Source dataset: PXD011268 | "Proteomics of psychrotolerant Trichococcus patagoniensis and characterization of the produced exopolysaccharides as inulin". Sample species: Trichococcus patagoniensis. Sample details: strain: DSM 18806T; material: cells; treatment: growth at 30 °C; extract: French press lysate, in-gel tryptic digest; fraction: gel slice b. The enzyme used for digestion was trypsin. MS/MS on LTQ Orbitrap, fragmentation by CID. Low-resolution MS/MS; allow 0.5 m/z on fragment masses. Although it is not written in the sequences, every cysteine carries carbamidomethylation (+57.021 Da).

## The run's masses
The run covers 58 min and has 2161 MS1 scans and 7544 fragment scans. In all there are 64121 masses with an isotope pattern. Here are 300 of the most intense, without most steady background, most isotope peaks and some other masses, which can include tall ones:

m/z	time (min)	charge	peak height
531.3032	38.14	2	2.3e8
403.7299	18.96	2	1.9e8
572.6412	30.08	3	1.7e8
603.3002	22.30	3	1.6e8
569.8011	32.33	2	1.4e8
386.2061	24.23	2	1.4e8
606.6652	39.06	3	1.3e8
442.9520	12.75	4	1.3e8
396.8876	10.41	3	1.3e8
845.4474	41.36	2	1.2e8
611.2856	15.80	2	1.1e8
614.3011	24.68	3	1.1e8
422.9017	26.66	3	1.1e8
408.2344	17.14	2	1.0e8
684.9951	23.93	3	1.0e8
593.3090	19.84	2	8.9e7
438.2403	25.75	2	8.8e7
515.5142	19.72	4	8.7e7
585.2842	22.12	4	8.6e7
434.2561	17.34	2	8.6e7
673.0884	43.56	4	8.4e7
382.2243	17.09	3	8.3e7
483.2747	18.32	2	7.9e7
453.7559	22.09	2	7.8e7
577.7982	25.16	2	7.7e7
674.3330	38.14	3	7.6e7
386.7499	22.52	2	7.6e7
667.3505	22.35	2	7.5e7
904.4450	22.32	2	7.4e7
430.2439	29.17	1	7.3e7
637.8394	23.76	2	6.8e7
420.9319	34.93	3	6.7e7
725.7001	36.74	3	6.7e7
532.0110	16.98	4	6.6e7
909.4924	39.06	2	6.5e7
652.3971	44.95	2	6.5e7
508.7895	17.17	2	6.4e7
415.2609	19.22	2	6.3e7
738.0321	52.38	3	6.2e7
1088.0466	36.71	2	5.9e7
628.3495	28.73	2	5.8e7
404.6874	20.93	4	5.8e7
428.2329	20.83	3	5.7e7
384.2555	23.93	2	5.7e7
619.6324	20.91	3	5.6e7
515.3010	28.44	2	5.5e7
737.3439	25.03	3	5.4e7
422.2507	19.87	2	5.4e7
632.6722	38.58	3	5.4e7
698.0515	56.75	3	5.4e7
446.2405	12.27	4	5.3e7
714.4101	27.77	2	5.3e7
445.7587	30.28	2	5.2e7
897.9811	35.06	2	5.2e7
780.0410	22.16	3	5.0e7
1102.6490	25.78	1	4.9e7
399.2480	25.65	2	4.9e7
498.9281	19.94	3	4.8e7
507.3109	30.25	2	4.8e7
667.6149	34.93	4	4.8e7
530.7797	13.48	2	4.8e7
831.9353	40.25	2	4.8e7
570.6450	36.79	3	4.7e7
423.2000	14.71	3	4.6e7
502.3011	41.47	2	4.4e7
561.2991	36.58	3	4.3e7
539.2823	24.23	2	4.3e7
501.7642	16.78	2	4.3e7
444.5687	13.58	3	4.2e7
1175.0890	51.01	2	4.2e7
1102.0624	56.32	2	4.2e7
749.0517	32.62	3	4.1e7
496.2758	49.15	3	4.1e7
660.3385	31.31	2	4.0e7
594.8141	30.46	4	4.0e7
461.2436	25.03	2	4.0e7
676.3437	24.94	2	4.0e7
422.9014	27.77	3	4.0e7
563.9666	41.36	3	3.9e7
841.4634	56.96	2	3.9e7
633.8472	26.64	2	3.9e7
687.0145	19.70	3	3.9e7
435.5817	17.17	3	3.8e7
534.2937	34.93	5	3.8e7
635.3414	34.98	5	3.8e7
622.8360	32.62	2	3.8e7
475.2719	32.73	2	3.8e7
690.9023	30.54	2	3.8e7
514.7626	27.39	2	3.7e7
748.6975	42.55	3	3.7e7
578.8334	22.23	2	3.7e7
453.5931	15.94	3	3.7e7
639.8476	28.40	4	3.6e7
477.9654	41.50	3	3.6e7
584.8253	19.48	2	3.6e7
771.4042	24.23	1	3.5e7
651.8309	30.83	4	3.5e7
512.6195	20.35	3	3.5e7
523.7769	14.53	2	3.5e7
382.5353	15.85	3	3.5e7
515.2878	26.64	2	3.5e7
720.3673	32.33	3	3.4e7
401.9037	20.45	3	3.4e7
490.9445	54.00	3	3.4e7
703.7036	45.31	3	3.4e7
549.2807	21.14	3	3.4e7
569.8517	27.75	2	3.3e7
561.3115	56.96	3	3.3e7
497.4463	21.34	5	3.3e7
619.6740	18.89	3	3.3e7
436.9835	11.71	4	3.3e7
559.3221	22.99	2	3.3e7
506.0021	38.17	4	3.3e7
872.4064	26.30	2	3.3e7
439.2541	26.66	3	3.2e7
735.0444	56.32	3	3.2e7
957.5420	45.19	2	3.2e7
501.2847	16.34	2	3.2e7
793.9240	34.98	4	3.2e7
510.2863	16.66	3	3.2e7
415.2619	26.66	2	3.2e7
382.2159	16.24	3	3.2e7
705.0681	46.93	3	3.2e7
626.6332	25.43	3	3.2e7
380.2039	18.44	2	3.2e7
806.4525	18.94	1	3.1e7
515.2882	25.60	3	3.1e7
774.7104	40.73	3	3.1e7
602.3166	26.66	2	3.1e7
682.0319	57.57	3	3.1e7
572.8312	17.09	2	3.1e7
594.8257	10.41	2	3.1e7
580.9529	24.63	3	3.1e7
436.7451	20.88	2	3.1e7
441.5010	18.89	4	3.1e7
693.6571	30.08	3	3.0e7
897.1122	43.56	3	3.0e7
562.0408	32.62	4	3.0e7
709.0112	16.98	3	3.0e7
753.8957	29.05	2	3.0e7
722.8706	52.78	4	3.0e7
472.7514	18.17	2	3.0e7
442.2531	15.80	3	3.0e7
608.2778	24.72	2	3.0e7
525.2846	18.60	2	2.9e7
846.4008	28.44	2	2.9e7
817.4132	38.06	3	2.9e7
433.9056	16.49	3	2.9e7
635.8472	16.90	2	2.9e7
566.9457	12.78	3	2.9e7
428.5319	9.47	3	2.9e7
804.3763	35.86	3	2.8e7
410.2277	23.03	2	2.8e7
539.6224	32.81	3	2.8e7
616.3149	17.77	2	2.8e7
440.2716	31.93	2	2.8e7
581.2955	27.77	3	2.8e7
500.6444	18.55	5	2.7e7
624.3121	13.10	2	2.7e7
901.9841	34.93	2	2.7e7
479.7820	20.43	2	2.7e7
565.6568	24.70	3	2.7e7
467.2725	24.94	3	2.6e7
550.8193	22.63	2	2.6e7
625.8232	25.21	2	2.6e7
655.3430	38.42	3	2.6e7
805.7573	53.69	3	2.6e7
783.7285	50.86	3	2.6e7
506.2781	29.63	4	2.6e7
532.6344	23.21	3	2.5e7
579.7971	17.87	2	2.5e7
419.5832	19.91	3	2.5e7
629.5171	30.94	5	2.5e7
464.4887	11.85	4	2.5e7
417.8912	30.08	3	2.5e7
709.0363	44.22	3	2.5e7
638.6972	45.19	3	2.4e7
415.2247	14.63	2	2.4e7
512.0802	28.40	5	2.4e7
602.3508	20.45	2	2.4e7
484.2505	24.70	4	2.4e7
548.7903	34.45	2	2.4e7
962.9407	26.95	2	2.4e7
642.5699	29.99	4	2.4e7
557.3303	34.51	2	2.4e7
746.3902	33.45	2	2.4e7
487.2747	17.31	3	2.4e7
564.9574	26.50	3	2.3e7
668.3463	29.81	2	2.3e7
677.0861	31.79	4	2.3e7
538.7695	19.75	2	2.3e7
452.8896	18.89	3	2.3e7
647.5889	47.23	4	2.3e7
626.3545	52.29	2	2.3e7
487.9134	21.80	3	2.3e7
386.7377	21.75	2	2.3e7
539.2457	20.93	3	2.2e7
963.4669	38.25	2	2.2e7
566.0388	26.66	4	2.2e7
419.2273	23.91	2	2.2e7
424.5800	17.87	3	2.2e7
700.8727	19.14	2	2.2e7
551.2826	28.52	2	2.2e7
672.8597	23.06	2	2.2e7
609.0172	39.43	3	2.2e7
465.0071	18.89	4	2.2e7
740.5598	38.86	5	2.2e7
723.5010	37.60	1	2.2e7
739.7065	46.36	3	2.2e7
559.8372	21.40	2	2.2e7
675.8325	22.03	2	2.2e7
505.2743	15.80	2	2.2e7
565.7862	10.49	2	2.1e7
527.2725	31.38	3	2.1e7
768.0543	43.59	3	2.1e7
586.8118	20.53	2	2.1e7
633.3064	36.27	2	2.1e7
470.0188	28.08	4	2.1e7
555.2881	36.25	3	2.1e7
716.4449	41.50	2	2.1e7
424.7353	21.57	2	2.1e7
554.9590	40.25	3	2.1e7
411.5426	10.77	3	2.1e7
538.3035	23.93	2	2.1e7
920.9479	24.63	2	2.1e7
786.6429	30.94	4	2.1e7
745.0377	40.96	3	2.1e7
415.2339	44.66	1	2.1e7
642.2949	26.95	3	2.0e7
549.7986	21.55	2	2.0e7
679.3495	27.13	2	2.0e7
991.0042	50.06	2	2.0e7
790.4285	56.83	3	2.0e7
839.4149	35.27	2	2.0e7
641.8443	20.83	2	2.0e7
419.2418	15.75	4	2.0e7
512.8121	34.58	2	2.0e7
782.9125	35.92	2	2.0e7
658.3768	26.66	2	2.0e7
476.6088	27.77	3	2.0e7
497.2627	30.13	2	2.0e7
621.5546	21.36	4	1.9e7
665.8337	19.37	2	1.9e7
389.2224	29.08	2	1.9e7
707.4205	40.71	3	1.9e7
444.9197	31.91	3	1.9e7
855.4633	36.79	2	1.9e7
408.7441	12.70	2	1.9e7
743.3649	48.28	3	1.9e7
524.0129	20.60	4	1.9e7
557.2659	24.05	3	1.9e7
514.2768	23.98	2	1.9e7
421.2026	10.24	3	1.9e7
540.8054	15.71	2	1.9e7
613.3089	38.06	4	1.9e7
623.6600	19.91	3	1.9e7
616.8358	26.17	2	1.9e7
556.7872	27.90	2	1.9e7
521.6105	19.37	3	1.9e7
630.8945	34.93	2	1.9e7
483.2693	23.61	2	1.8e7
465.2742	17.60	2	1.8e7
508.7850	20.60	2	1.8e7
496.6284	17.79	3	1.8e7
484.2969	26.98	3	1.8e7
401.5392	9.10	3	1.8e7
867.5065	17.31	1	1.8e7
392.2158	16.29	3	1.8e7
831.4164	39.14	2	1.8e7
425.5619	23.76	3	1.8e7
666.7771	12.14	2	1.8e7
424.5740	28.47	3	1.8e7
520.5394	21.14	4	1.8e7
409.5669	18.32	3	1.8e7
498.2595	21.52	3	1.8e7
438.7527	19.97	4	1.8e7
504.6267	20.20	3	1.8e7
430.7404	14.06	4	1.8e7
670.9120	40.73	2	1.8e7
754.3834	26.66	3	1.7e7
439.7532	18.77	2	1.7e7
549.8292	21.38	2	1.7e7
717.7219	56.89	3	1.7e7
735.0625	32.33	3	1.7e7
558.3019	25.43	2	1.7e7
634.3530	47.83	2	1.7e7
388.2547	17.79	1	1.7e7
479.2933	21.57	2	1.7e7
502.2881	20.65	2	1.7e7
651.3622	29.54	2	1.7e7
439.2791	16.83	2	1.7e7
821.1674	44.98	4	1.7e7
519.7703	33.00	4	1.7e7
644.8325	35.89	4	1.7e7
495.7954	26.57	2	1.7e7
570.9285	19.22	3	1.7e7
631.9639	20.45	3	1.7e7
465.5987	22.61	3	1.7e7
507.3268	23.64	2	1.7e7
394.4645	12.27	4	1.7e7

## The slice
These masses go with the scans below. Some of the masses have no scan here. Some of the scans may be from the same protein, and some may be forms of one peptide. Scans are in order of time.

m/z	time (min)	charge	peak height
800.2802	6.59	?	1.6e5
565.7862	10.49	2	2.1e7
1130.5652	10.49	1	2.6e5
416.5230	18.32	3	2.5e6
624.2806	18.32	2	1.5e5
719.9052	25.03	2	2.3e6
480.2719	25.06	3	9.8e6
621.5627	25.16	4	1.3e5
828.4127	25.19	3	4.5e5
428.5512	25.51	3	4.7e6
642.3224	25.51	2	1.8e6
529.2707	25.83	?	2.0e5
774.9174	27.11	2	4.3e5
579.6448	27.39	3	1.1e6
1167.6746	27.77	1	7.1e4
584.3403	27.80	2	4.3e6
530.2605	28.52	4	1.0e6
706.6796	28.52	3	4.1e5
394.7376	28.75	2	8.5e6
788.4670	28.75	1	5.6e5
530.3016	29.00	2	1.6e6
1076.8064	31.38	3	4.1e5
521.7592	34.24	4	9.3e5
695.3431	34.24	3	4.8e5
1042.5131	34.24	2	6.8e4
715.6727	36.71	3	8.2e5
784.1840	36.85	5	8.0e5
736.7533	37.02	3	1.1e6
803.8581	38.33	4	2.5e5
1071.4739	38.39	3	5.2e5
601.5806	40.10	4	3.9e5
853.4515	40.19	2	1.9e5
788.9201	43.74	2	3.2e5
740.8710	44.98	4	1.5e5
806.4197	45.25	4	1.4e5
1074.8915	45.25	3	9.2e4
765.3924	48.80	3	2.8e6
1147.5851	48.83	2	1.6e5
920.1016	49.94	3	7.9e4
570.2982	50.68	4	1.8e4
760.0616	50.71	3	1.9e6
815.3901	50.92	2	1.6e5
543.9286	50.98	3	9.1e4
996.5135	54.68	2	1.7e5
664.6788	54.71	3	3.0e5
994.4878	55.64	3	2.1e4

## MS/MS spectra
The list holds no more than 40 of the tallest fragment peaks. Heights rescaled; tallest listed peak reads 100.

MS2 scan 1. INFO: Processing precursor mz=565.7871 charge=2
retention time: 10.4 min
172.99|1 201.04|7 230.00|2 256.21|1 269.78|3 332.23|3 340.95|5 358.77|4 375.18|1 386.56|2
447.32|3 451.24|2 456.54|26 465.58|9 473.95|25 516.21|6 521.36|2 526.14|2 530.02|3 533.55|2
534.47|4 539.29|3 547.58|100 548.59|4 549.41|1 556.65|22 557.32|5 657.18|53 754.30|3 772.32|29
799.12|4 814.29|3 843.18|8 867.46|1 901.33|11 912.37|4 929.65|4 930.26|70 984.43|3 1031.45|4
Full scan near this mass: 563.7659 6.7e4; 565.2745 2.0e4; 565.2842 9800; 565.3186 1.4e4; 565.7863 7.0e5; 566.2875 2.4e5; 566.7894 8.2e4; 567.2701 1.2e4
Best candidate: VTSADPEVNAK
Conf.: 99%
Close rivals: none found
Peak labels: 332.23 = y3; 657.18 = y6; 772.32 = y7; 386.56 = y7^2; 843.18 = y8; 930.26 = y9; 465.58 = y9^2; 1031.45 = y10; 516.21 = y10^2; 473.95 = b5; 799.12 = b8; 984.43 = b10; 754.30 = y7-18; 912.37 = y9-18; 456.54 = y9-18^2; 269.78 = b3-18; 340.95 = b4-18; 172.99 = a2; 556.65 = precursor-18^2

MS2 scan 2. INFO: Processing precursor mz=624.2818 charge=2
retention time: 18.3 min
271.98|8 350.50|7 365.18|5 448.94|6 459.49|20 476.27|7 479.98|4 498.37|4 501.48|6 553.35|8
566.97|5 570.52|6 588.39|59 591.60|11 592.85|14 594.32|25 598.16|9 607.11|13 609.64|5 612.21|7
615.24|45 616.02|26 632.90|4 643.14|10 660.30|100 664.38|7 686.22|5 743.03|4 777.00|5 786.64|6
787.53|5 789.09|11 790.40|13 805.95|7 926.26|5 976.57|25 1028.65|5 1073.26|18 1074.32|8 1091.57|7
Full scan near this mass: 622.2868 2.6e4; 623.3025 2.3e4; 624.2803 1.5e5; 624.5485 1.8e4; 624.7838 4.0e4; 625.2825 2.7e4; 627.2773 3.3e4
Best candidate: RDWSDEHFR
Conf.: 99%
Close rivals: none found
Peak labels: 459.49 = y3; 588.39 = y4; 790.40 = y6; 976.57 = y7; 1091.57 = y8; 271.98 = b2; 660.30 = b5; 789.09 = b6; 926.26 = b7; 686.22 = y5-17; 643.14 = b5-17; 615.24 = precursor-18^2

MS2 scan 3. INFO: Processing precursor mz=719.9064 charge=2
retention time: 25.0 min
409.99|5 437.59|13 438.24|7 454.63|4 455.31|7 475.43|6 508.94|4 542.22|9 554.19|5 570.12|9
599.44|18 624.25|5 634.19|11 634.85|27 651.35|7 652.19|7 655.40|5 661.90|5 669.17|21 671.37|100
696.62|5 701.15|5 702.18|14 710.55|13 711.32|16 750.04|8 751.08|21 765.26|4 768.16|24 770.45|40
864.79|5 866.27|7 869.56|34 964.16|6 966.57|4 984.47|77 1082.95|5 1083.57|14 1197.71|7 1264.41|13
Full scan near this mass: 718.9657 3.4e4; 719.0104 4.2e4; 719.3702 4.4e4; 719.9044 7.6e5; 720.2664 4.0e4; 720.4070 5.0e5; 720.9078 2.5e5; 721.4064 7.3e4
Best candidate: GLANVDVVPVGKDR
Conf.: 99%
Close rivals: none found
Peak labels: 475.43 = y4; 671.37 = y6; 770.45 = y7; 869.56 = y8; 984.47 = y9; 1083.57 = y10; 1197.71 = y11; 599.44 = y11^2; 634.85 = y12^2; 455.31 = b5; 570.12 = b6; 669.17 = b7; 768.16 = b8; 1264.41 = b13; 966.57 = y9-18; 438.24 = b5-17; 651.35 = b7-18; 542.22 = a6 or y10^2

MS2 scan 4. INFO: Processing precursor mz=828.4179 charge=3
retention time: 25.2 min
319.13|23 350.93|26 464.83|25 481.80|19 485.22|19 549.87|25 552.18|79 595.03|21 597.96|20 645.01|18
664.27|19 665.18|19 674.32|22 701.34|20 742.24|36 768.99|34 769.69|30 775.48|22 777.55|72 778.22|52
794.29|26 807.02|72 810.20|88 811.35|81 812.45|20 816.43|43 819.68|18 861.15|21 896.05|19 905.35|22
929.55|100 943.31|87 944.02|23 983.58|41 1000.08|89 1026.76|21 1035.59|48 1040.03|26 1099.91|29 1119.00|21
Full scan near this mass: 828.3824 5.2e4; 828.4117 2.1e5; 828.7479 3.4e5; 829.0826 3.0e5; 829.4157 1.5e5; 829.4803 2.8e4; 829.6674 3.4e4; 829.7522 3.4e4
Best candidate: AAAAEALNQNQTHYAPSAGVLETR
Conf.: 90%
Close rivals: none found
Peak labels: 674.32 = y6; 929.55 = y9; 701.34 = y13^2; 943.31 = y17^2; 1000.08 = y18^2; 1035.59 = y19^2; 1099.91 = y20^2; 485.22 = b6; 742.24 = b14^2; 778.22 = b15^2; 905.35 = b18^2; 983.58 = b20^2; 1040.03 = b21^2; 1026.76 = y19-18^2; 768.99 = b15-18^2; 861.15 = b17-18^2

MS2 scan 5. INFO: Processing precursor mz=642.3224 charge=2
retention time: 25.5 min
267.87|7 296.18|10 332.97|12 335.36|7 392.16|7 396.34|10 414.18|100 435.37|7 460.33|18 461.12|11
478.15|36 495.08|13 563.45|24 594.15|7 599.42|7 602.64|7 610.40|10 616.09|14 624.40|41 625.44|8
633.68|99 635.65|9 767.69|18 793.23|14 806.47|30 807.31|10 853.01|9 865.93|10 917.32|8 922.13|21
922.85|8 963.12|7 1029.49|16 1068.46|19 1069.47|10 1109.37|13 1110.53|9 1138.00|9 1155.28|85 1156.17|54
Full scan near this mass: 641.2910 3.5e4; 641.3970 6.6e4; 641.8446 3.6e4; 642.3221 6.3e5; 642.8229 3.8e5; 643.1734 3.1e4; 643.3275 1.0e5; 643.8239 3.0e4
Best candidate: KSFDENQIFR
Conf.: 99%
Close rivals: none found
Peak labels: 435.37 = y3; 563.45 = y4; 806.47 = y6; 1068.46 = y8; 1155.28 = y9; 478.15 = b4; 1109.37 = b9; 460.33 = b4-18; 335.36 = a3; 633.68 = precursor-18^2; 807.31 = y6 13C; 1069.47 = y8 13C; 1110.53 = b9 13C; 1156.17 = y9 13C

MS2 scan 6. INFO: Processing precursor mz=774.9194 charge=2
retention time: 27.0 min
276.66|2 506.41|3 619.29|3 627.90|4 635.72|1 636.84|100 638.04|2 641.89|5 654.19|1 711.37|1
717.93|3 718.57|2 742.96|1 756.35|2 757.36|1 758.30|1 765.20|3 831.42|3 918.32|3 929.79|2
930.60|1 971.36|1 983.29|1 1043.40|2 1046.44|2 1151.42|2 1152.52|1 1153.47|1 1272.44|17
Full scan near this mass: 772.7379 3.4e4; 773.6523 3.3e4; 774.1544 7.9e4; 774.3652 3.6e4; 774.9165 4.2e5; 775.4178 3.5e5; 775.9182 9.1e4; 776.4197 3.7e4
Best candidate: YIPEQSIVINGTSK
Conf.: 99%
Close rivals: none found
Peak labels: 619.29 = y6; 918.32 = y9; 1272.44 = y12; 636.84 = y12^2; 1043.40 = b9; 627.90 = y12-18^2

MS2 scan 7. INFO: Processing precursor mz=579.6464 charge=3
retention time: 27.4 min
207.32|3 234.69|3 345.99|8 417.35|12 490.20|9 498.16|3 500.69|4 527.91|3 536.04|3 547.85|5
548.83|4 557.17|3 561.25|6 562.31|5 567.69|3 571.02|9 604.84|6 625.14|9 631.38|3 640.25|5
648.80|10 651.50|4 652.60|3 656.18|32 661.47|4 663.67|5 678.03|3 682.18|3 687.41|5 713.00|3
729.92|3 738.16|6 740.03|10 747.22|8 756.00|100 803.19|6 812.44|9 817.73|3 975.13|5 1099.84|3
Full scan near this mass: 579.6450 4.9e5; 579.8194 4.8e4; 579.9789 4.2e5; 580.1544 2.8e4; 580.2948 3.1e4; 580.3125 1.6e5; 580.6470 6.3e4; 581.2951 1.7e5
Best candidate: ILSESLDAKYSLAGNR
Conf.: 90%
Close rivals: none found
Peak labels: 345.99 = y3; 417.35 = y4; 490.20 = y9^2; 547.85 = y10^2; 756.00 = y14^2; 812.44 = y15^2; 687.41 = b13-18^2; 747.22 = y14-18^2 or y14-17^2

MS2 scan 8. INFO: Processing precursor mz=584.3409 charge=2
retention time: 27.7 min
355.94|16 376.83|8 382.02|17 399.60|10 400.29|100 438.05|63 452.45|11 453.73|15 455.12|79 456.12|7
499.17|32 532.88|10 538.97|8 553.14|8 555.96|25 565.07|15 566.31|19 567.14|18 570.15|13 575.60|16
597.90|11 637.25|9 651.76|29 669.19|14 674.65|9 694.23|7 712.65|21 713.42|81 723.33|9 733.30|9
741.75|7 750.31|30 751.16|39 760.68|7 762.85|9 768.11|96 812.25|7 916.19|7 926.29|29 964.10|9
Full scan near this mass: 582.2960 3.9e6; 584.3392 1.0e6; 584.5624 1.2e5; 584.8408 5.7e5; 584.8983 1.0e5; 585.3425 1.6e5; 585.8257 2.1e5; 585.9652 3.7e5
Against scan 3, the neutral mass is about 271.13 Da lighter. Recurring here: scan 3's b5, b6, b7 and b8. Moved by the same mass: that scan's y6 to 400.29 (y4 here), y7 to 499.17 (y5 here), y9 to 713.42 (y7 here), y10 to 812.25 (y8 here), y11 to 926.29 (y9 here).
Best candidate: GLANVDVVPVGK
Conf.: 99%
Close rivals: none found
Peak labels: 400.29 = y4; 499.17 = y5; 713.42 = y7; 812.25 = y8; 926.29 = y9; 555.96 = y11^2; 355.94 = b4; 455.12 = b5; 570.15 = b6; 669.19 = b7; 768.11 = b8; 382.02 = y4-18; 438.05 = b5-17; 553.14 = b6-17; 750.31 = b8-18; 456.12 = b5 13C

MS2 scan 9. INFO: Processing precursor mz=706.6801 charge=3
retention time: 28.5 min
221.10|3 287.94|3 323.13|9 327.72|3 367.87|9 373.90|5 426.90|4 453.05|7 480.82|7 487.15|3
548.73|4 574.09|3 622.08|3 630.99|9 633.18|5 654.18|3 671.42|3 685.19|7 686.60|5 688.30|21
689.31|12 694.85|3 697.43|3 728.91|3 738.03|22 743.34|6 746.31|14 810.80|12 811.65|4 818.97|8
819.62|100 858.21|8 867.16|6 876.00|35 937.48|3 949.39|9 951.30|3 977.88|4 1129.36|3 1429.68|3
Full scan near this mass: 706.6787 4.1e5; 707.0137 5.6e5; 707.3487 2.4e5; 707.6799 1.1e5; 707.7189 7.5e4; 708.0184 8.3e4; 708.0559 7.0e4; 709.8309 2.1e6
Best candidate: YGFIYVDRDNEGN[Deamidated]GTLKR
Conf.: 95%
Close rivals: none found
Peak labels: 574.09 = y5; 746.31 = y7; 630.99 = y11^2; 688.30 = y12^2; 738.03 = y13^2; 819.62 = y14^2; 876.00 = y15^2; 949.39 = y16^2; 977.88 = y17^2; 221.10 = b2; 367.87 = b3; 743.34 = b6; 858.21 = b7; 1129.36 = b9; 686.60 = b11^2; 1429.68 = b12; 728.91 = y13-18^2; 810.80 = y14-17^2 or y14-18^2

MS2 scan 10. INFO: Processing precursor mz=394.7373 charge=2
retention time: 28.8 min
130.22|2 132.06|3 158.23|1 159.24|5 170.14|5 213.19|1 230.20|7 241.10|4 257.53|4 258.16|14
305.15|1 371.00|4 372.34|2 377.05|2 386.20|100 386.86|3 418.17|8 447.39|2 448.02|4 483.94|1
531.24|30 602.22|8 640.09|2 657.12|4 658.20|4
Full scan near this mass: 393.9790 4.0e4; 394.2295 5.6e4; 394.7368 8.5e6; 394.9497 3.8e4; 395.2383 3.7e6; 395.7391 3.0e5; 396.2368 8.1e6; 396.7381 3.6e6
Best candidate: WAIITGK
Conf.: 98%
Close rivals: none found
Peak labels: 418.17 = y4; 531.24 = y5; 602.22 = y6; 258.16 = b2; 371.00 = b3; 230.20 = a2

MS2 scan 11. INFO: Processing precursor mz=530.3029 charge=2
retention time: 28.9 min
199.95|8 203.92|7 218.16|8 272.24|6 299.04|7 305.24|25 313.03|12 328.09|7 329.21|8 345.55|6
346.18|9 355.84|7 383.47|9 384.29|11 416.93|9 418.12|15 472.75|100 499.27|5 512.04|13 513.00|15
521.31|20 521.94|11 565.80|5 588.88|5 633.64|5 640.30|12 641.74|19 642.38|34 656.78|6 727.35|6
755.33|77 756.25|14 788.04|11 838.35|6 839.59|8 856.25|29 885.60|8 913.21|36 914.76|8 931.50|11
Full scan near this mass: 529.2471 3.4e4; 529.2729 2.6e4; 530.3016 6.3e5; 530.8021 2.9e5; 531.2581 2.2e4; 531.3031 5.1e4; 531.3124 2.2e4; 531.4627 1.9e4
Best candidate: DRWAIITGK
Conf.: 90%
Close rivals: none found
Peak labels: 203.92 = y2; 305.24 = y3; 418.12 = y4; 472.75 = y8^2; 272.24 = b2; 642.38 = b5; 755.33 = b6; 856.25 = b7; 913.21 = b8; 512.04 = b4-17; 838.35 = b7-18; 727.35 = a6; 521.31 = precursor-18^2; 756.25 = b6 13C

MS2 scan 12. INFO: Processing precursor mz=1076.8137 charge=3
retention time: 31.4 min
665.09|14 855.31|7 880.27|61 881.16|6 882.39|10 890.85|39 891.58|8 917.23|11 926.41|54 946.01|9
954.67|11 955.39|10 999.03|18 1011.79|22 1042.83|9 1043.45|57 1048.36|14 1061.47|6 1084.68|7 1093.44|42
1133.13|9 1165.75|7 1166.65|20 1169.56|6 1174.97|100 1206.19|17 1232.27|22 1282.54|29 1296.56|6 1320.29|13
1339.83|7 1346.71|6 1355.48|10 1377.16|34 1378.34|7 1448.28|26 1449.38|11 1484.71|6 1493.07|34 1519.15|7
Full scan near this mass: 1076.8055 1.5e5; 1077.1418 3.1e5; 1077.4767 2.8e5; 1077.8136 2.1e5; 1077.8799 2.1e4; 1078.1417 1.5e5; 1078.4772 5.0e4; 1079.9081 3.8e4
Best candidate: IAHEVDPENQVGCM[Oxidation]LAAGNYYPYTCDPK
Conf.: 99%
Close rivals: none found
Peak labels: 880.27 = y7; 1043.45 = y8; 1206.19 = y9; 1320.29 = y10; 1377.16 = y11; 1448.28 = y12; 999.03 = y17^2; 1048.36 = y18^2; 1169.56 = y20^2; 1282.54 = y22^2; 1339.83 = y23^2; 665.09 = b6; 1133.13 = b10; 1232.27 = b11; 855.31 = b15^2; 890.85 = b16^2; 926.41 = b17^2; 954.67 = b18^2; 1011.79 = b19^2; 1093.44 = b20^2; 1174.97 = b21^2; 1355.48 = b24^2; 1493.07 = b26^2; 917.23 = b17-18^2; 1165.75 = b21-18^2; 881.16 = y7 13C; 1378.34 = y11 13C

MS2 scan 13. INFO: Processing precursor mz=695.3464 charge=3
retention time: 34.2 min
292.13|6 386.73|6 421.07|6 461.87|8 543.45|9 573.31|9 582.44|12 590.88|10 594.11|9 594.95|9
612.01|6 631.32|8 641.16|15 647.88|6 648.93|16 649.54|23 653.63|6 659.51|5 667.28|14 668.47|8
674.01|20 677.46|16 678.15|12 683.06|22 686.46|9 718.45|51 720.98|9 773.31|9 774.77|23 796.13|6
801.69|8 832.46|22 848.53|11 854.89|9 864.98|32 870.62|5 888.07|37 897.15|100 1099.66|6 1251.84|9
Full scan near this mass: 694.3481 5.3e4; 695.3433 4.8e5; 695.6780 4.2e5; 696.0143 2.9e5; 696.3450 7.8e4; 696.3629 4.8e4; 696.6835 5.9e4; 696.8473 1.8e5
Best candidate: YKEDIALFGEM[Oxidation]GFKTYR
Conf.: 90%
Close rivals: none found
Peak labels: 1251.84 = y10; 683.06 = y11^2; 718.45 = y12^2; 832.46 = y14^2; 897.15 = y15^2; 641.16 = y16^3; 292.13 = b2; 649.54 = b5; 674.01 = y11-18^2; 888.07 = y15-18^2; 864.98 = b15-18^2

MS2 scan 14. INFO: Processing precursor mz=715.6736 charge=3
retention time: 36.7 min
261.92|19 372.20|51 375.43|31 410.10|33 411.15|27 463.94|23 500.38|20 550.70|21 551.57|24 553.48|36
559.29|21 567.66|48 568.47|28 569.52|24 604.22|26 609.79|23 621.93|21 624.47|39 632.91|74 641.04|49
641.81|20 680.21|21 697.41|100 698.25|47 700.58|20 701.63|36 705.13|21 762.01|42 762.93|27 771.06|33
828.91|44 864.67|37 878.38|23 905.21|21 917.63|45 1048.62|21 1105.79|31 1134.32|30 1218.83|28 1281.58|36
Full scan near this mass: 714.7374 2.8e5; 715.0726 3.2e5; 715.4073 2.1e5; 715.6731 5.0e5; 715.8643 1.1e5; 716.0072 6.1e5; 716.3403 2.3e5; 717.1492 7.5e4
Best candidate: AQQEDRENYFFIDVQSR
Conf.: 65%
Close rivals: none found
Peak labels: 261.92 = y2; 604.22 = y5; 864.67 = y7; 1134.32 = b9; 567.66 = b9^2; 1281.58 = b10; 641.04 = b10^2; 828.91 = b13^2; 878.38 = b14^2

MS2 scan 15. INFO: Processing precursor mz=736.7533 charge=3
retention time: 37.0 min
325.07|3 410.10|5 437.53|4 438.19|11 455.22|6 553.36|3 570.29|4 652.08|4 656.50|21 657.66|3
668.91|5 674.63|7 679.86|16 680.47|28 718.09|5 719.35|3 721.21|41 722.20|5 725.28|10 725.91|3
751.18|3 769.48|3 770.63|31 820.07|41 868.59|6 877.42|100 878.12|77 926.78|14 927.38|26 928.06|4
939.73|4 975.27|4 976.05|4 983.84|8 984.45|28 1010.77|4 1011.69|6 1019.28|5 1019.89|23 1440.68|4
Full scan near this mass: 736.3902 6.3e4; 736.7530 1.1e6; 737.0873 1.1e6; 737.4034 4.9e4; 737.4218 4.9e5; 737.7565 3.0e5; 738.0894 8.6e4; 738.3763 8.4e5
Against scan 3, this peptide measures about 769.44 Da heavier. Shared peaks include that scan's b5 and b6. Moved by the same mass, divided by the ion's charge: scan 3's y6 to 1440.68 (y13 here), y11^2 to 984.45 (y18^2 here), y12^2 to 1019.89 (y19^2 here).
Best candidate: GLANVDVVPVGKDRWAIITGK
Conf.: 90%
Close rivals: none found
Peak labels: 1440.68 = y13; 721.21 = y13^2; 770.63 = y14^2; 820.07 = y15^2; 877.42 = y16^2; 927.38 = y17^2; 984.45 = y18^2; 656.50 = y18^3; 1019.89 = y19^2; 680.47 = y19^3; 718.09 = y20^3; 455.22 = b5; 570.29 = b6; 868.59 = y16-18^2; 975.27 = y18-18^2; 1010.77 = y19-18^2; 438.19 = b5-17; 553.36 = b6-17

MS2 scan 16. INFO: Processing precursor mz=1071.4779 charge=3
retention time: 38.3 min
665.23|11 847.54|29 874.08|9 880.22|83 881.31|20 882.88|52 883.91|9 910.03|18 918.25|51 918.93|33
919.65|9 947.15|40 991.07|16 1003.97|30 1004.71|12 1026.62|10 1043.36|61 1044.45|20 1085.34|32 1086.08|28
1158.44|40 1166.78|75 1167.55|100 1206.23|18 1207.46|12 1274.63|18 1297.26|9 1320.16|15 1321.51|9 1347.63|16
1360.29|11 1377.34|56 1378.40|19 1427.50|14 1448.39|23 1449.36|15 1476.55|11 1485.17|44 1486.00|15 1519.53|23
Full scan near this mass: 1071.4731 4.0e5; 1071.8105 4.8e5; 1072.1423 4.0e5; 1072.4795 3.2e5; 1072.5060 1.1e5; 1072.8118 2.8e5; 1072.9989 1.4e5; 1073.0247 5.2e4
Compared with scan 12, this peptide measures about 16.01 Da lighter. Recurring here: scan 12's b6, y7, y8, y9, y10, y11 and y12. Moved by the same mass, divided by the ion's charge: that scan's b15^2 to 847.54, b16^2 to 882.88, b17^2 to 918.25, b18^2 to 947.15, b19^2 to 1003.97.
Best candidate: IAHEVDPENQVGCMLAAGNYYPYTCDPK
Conf.: 99%
Close rivals: none found
Peak labels: 880.22 = y7; 1043.36 = y8; 1206.23 = y9; 1320.16 = y10; 1377.34 = y11; 1448.39 = y12; 1519.53 = y13; 991.07 = y17^2; 1274.63 = y22^2; 665.23 = b6; 847.54 = b15^2; 882.88 = b16^2; 918.25 = b17^2; 947.15 = b18^2; 1003.97 = b19^2; 1085.34 = b20^2; 1166.78 = b21^2; 1297.26 = b23^2; 1347.63 = b24^2; 1427.50 = b25^2; 1485.17 = b26^2; 1360.29 = y11-17; 881.31 = y7 13C; 1044.45 = y8 13C; 1378.40 = y11 13C

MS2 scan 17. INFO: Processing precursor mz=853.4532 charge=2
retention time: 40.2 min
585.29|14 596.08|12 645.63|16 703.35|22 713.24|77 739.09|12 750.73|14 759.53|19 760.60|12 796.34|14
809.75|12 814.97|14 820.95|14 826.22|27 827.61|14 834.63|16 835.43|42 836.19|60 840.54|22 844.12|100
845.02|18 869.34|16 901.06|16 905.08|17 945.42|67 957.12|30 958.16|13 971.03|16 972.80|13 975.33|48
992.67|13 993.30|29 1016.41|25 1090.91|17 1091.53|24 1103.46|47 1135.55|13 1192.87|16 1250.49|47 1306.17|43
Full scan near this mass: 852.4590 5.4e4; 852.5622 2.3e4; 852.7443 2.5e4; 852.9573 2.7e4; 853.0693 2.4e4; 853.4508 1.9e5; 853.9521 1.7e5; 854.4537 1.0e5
Best candidate: QTLLFSATMPNEVVR
Conf.: 99%
Close rivals: none found
Peak labels: 713.24 = y6; 945.42 = y8; 1016.41 = y9; 1103.46 = y10; 1250.49 = y11; 993.30 = b9; 585.29 = b5-18; 975.33 = b9-18; 844.12 = precursor-18^2

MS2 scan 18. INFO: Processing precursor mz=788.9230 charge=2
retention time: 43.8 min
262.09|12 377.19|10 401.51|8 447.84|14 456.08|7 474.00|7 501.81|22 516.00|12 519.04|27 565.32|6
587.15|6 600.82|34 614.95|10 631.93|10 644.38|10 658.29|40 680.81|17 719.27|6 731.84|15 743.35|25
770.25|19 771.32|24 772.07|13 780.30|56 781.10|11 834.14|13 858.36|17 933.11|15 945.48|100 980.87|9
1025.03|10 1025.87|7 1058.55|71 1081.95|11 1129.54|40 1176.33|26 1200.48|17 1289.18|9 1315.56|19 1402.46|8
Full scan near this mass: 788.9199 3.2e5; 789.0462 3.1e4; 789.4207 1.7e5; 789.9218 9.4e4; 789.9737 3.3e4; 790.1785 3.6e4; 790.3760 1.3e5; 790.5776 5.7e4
Best candidate: NFDAAISDVKDLIR
Conf.: 99%
Close rivals: none found
Peak labels: 516.00 = y4; 644.38 = y5; 743.35 = y6; 858.36 = y7; 945.48 = y8; 1058.55 = y9; 1129.54 = y10; 565.32 = y10^2; 1200.48 = y11; 600.82 = y11^2; 1315.56 = y12; 658.29 = y12^2; 731.84 = y13^2; 262.09 = b2; 377.19 = b3; 447.84 = b4; 519.04 = b5; 631.93 = b6; 719.27 = b7; 834.14 = b8; 933.11 = b9; 1176.33 = b11; 1402.46 = b13; 614.95 = b6-17

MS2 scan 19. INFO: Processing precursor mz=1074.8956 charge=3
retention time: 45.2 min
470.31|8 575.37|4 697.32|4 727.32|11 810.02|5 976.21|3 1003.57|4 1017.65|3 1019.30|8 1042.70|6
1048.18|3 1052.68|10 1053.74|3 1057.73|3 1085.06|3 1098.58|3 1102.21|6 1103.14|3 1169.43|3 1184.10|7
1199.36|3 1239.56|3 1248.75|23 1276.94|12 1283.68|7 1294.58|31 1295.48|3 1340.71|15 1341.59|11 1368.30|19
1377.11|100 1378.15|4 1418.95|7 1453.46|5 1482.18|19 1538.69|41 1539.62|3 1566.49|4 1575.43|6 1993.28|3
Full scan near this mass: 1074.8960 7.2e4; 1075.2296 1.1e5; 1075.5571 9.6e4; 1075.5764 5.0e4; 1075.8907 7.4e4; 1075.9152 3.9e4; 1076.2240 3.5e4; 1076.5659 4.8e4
Best candidate: VGYLAQEPQLNKESTVFEAVYEGEAPIIK
Conf.: 90%
Close rivals: none found
Peak labels: 470.31 = y4; 727.32 = y7; 1019.30 = y9; 1017.65 = b18^2; 1052.68 = b19^2; 1184.10 = b21^2; 1248.75 = b22^2; 1276.94 = b23^2; 1377.11 = b25^2; 1482.18 = b27^2; 1538.69 = b28^2; 1239.56 = b22-18^2; 1368.30 = b25-18^2

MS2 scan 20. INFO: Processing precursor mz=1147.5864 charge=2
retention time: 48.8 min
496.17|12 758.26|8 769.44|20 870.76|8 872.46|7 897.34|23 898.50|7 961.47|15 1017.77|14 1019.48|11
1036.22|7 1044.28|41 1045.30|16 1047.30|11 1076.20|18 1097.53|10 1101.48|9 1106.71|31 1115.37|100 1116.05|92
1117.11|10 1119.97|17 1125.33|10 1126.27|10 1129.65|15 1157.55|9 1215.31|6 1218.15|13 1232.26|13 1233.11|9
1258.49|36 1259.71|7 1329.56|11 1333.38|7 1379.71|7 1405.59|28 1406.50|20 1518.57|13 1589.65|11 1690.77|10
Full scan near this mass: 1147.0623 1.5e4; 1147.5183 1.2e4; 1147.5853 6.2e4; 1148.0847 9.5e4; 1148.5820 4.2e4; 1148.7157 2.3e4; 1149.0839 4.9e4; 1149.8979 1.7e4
Best candidate: M[Oxidation]ITQNTALFTIFGATGDLAHR
Conf.: 99%
Close rivals: none found
Peak labels: 496.17 = y4; 769.44 = y7; 897.34 = y9; 1044.28 = y10; 1157.55 = y11; 1258.49 = y12; 1405.59 = y13; 1518.57 = y14; 1589.65 = y15; 1690.77 = y16; 1036.22 = b9; 758.26 = b7-18; 872.46 = b8-17; 1019.48 = b9-17; 1379.71 = b12-18; 898.50 = y9 13C; 1045.30 = y10 13C; 1406.50 = y13 13C

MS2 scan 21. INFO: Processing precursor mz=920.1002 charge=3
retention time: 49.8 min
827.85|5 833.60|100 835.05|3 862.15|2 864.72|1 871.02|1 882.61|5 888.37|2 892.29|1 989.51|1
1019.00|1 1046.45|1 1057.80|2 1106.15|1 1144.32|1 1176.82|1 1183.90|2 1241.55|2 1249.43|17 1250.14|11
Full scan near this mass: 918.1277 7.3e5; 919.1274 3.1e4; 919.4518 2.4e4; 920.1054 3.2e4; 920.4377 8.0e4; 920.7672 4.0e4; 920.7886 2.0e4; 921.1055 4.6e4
Best candidate: IFPNGDEQEPNEEGLKFYEDLFK
Conf.: 90%
Close rivals: none found
Peak labels: 1249.43 = y21^2; 833.60 = y21^3; 882.61 = y22^3

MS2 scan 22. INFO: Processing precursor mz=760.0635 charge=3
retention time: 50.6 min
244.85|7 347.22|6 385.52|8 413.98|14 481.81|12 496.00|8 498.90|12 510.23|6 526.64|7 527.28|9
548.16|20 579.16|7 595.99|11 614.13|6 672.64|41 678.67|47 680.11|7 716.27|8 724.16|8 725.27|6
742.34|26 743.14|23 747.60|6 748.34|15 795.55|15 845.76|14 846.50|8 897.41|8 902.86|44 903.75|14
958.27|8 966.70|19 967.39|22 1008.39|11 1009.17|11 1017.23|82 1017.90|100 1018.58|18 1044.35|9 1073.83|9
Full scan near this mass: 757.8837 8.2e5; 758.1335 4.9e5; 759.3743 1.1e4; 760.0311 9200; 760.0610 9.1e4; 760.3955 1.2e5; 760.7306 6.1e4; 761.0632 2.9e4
Best candidate: MITQNTALFTIFGATGDLAHR
Conf.: 99%
Close rivals: none found
Peak labels: 385.52 = y7^2; 897.41 = y9; 579.16 = y11^2; 795.55 = y15^2; 845.76 = y16^2; 902.86 = y17^2; 967.39 = y18^2; 1017.90 = y19^2; 678.67 = y19^3; 742.34 = b7-18; 1044.35 = y10 or b20-17^2

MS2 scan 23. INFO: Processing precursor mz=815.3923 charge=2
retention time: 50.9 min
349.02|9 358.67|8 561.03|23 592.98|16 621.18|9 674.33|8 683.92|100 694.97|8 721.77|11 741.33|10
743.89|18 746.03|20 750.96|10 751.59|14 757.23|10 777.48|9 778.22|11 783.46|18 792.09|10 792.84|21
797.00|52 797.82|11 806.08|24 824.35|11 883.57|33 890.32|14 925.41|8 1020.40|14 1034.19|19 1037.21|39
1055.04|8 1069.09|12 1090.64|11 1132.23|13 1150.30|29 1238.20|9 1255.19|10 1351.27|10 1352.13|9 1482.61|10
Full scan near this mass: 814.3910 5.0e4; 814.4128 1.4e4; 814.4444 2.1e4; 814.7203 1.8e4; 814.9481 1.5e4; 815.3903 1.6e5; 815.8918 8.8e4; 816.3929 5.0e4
Best candidate: FSNMIFESLWNNK
Conf.: 99%
Close rivals: none found
Peak labels: 561.03 = y4; 890.32 = y7; 1037.21 = y8; 1150.30 = y9; 349.02 = b3; 592.98 = b5; 1255.19 = b10; 1351.27 = b11-18; 806.08 = precursor-18^2; 1352.13 = b11-18 13C

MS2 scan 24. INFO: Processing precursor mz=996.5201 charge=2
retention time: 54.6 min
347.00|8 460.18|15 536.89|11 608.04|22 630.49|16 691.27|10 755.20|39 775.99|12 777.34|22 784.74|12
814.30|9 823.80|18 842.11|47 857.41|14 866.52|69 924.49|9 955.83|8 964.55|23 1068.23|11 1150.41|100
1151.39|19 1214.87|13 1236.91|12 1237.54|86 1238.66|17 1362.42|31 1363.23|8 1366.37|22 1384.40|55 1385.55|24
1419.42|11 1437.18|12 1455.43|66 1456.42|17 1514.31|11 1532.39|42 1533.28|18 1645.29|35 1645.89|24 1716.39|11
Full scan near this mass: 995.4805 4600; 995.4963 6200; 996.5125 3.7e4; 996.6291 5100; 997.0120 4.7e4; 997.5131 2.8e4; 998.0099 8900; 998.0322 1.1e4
Best candidate: IFYLAM[Oxidation]SPEFFGIIAEK
Conf.: 99%
Close rivals: none found
Peak labels: 347.00 = y3; 460.18 = y4; 777.34 = y7; 924.49 = y8; 1150.41 = y10; 1237.54 = y11; 1384.40 = y12; 1455.43 = y13; 784.74 = y14^2; 866.52 = y15^2; 536.89 = b4; 608.04 = b5; 755.20 = b6; 842.11 = b7; 1068.23 = b9; 1362.42 = b11; 1419.42 = b12; 1532.39 = b13; 1366.37 = y12-18; 775.99 = y14-18^2; 857.41 = y15-18^2; 814.30 = a7; 1151.39 = y10 13C; 1238.66 = y11 13C; 1363.23 = b11 13C; 1385.55 = y12 13C; 1456.42 = y13 13C; 1533.28 = b13 13C

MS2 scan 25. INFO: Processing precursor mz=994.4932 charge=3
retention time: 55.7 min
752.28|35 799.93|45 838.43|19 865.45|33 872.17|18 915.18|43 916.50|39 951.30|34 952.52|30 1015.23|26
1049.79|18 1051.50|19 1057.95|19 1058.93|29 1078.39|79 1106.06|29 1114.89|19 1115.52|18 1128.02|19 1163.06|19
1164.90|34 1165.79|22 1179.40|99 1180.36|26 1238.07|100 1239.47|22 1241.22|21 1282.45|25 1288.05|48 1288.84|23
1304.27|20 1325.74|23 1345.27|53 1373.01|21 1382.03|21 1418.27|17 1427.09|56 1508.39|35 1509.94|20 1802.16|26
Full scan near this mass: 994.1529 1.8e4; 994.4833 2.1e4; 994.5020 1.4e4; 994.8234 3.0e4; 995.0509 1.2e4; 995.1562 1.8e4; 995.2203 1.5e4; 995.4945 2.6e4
Best candidate: KYDVFVLSDEIYSELTYDGSHTSIAK at M+1
Conf.: 99%
Close rivals: none found
Peak labels: 915.18 = y9; 1078.39 = y10; 1179.40 = y11; 1508.39 = y14; 1015.23 = y18^2; 1058.93 = y19^2; 1114.89 = y20^2; 1164.90 = y21^2; 1238.07 = y22^2; 1288.05 = y23^2; 1345.27 = y24^2; 1427.09 = y25^2; 752.28 = b6; 865.45 = b7; 1163.06 = b20^2; 1282.45 = b22^2; 1325.74 = b23^2; 1382.03 = b24^2; 1106.06 = y20-18^2; 1373.01 = b24-18^2; 1180.36 = y11 13C

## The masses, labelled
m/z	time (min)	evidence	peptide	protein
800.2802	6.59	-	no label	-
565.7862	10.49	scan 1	VTSADPEVNAK	6-phospho-beta-glucosidase (A0A2T5INR2)
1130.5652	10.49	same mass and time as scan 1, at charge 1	VTSADPEVNAK	6-phospho-beta-glucosidase (A0A2T5INR2)
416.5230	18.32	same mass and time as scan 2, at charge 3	RDWSDEHFR	zwf
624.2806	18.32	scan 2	RDWSDEHFR	zwf
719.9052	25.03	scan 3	GLANVDVVPVGKDR	6-phospho-beta-glucosidase (A0A2T5INR2)
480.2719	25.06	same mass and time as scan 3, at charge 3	GLANVDVVPVGKDR	6-phospho-beta-glucosidase (A0A2T5INR2)
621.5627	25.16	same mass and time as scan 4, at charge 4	AAAAEALNQNQTHYAPSAGVLETR	Aminotransferase (A0A2T5I8U2)
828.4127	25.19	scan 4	AAAAEALNQNQTHYAPSAGVLETR	Aminotransferase (A0A2T5I8U2)
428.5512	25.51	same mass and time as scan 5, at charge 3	KSFDENQIFR	zwf
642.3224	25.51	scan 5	KSFDENQIFR	zwf
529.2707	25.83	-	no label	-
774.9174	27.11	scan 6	YIPEQSIVINGTSK	Aminotransferase (A0A2T5I8U2)
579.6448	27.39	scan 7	ILSESLDAKYSLAGNR	zwf
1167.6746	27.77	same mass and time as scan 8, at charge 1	GLANVDVVPVGK	6-phospho-beta-glucosidase (A0A2T5INR2)
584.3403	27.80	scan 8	GLANVDVVPVGK	6-phospho-beta-glucosidase (A0A2T5INR2)
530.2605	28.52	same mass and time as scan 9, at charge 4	YGFIYVDRDNEGN[Deamidated]GTLKR	6-phospho-beta-glucosidase (A0A2T5INR2)
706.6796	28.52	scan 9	YGFIYVDRDNEGN[Deamidated]GTLKR	6-phospho-beta-glucosidase (A0A2T5INR2)
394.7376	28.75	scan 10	WAIITGK	6-phospho-beta-glucosidase (A0A2T5INR2)
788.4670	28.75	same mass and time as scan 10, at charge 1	WAIITGK	6-phospho-beta-glucosidase (A0A2T5INR2)
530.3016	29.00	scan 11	DRWAIITGK	6-phospho-beta-glucosidase (A0A2T5INR2)
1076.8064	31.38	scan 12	IAHEVDPENQVGCM[Oxidation]LAAGNYYPYTCDPK	6-phospho-beta-glucosidase (A0A2T5INR2)
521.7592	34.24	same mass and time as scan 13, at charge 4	YKEDIALFGEM[Oxidation]GFKTYR	6-phospho-beta-glucosidase (A0A2T5INR2)
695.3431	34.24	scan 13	YKEDIALFGEM[Oxidation]GFKTYR	6-phospho-beta-glucosidase (A0A2T5INR2)
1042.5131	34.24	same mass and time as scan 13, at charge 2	YKEDIALFGEM[Oxidation]GFKTYR	6-phospho-beta-glucosidase (A0A2T5INR2)
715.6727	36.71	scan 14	AQQEDRENYFFIDVQSR (uncertain)	6-phospho-beta-glucosidase (A0A2T5INR2), if the peptide is right
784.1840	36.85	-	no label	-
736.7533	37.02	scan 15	GLANVDVVPVGKDRWAIITGK	6-phospho-beta-glucosidase (A0A2T5INR2)
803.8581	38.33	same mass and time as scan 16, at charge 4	IAHEVDPENQVGCMLAAGNYYPYTCDPK	6-phospho-beta-glucosidase (A0A2T5INR2)
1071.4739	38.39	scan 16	IAHEVDPENQVGCMLAAGNYYPYTCDPK	6-phospho-beta-glucosidase (A0A2T5INR2)
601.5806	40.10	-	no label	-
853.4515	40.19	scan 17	QTLLFSATMPNEVVR	dbpA
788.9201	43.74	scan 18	NFDAAISDVKDLIR	Aminotransferase (A0A2T5I8U2)
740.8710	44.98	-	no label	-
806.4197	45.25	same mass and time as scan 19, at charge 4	VGYLAQEPQLNKESTVFEAVYEGEAPIIK	ATP-binding cassette subfamily F protein uup (A0A2T5IKT8)
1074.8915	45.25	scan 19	VGYLAQEPQLNKESTVFEAVYEGEAPIIK	ATP-binding cassette subfamily F protein uup (A0A2T5IKT8)
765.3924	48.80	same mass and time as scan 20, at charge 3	M[Oxidation]ITQNTALFTIFGATGDLAHR	zwf
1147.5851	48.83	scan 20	M[Oxidation]ITQNTALFTIFGATGDLAHR	zwf
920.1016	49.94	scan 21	IFPNGDEQEPNEEGLKFYEDLFK	6-phospho-beta-glucosidase (A0A2T5INR2)
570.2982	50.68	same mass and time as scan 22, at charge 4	MITQNTALFTIFGATGDLAHR	zwf
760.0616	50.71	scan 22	MITQNTALFTIFGATGDLAHR	zwf
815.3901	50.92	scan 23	FSNMIFESLWNNK	zwf
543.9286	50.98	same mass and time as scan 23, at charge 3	FSNMIFESLWNNK	zwf
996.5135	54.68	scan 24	IFYLAM[Oxidation]SPEFFGIIAEK	zwf
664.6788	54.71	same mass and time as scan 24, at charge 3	IFYLAM[Oxidation]SPEFFGIIAEK	zwf
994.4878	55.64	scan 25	KYDVFVLSDEIYSELTYDGSHTSIAK at M+1	Aminotransferase (A0A2T5I8U2)

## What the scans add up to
- Scans 1, 3, 8, 9, 10, 11, 12, 13, 15, 16 and 21: 10 peptides of 6-phospho-beta-glucosidase (C8U37_104112, A0A2T5INR2). These scans cover residues 28-48, 72-88, 96-118, 222-249, 315-325 and 437-454 of its 476 residues. Scan 14 may belong here too.
- Scans 2, 5, 7, 20, 22, 23 and 24: 6 peptides of Glucose-6-phosphate 1-dehydrogenase (zwf, A0A2T5ILC9). These scans cover residues 1-21, 48-56, 98-130, 167-176 and 194-206 of its 506 residues.
- Scans 4, 6, 18 and 25: 4 peptides of Aminotransferase (C8U37_1308, A0A2T5I8U2). These scans cover residues 19-32, 48-71 and 194-233 of its 388 residues.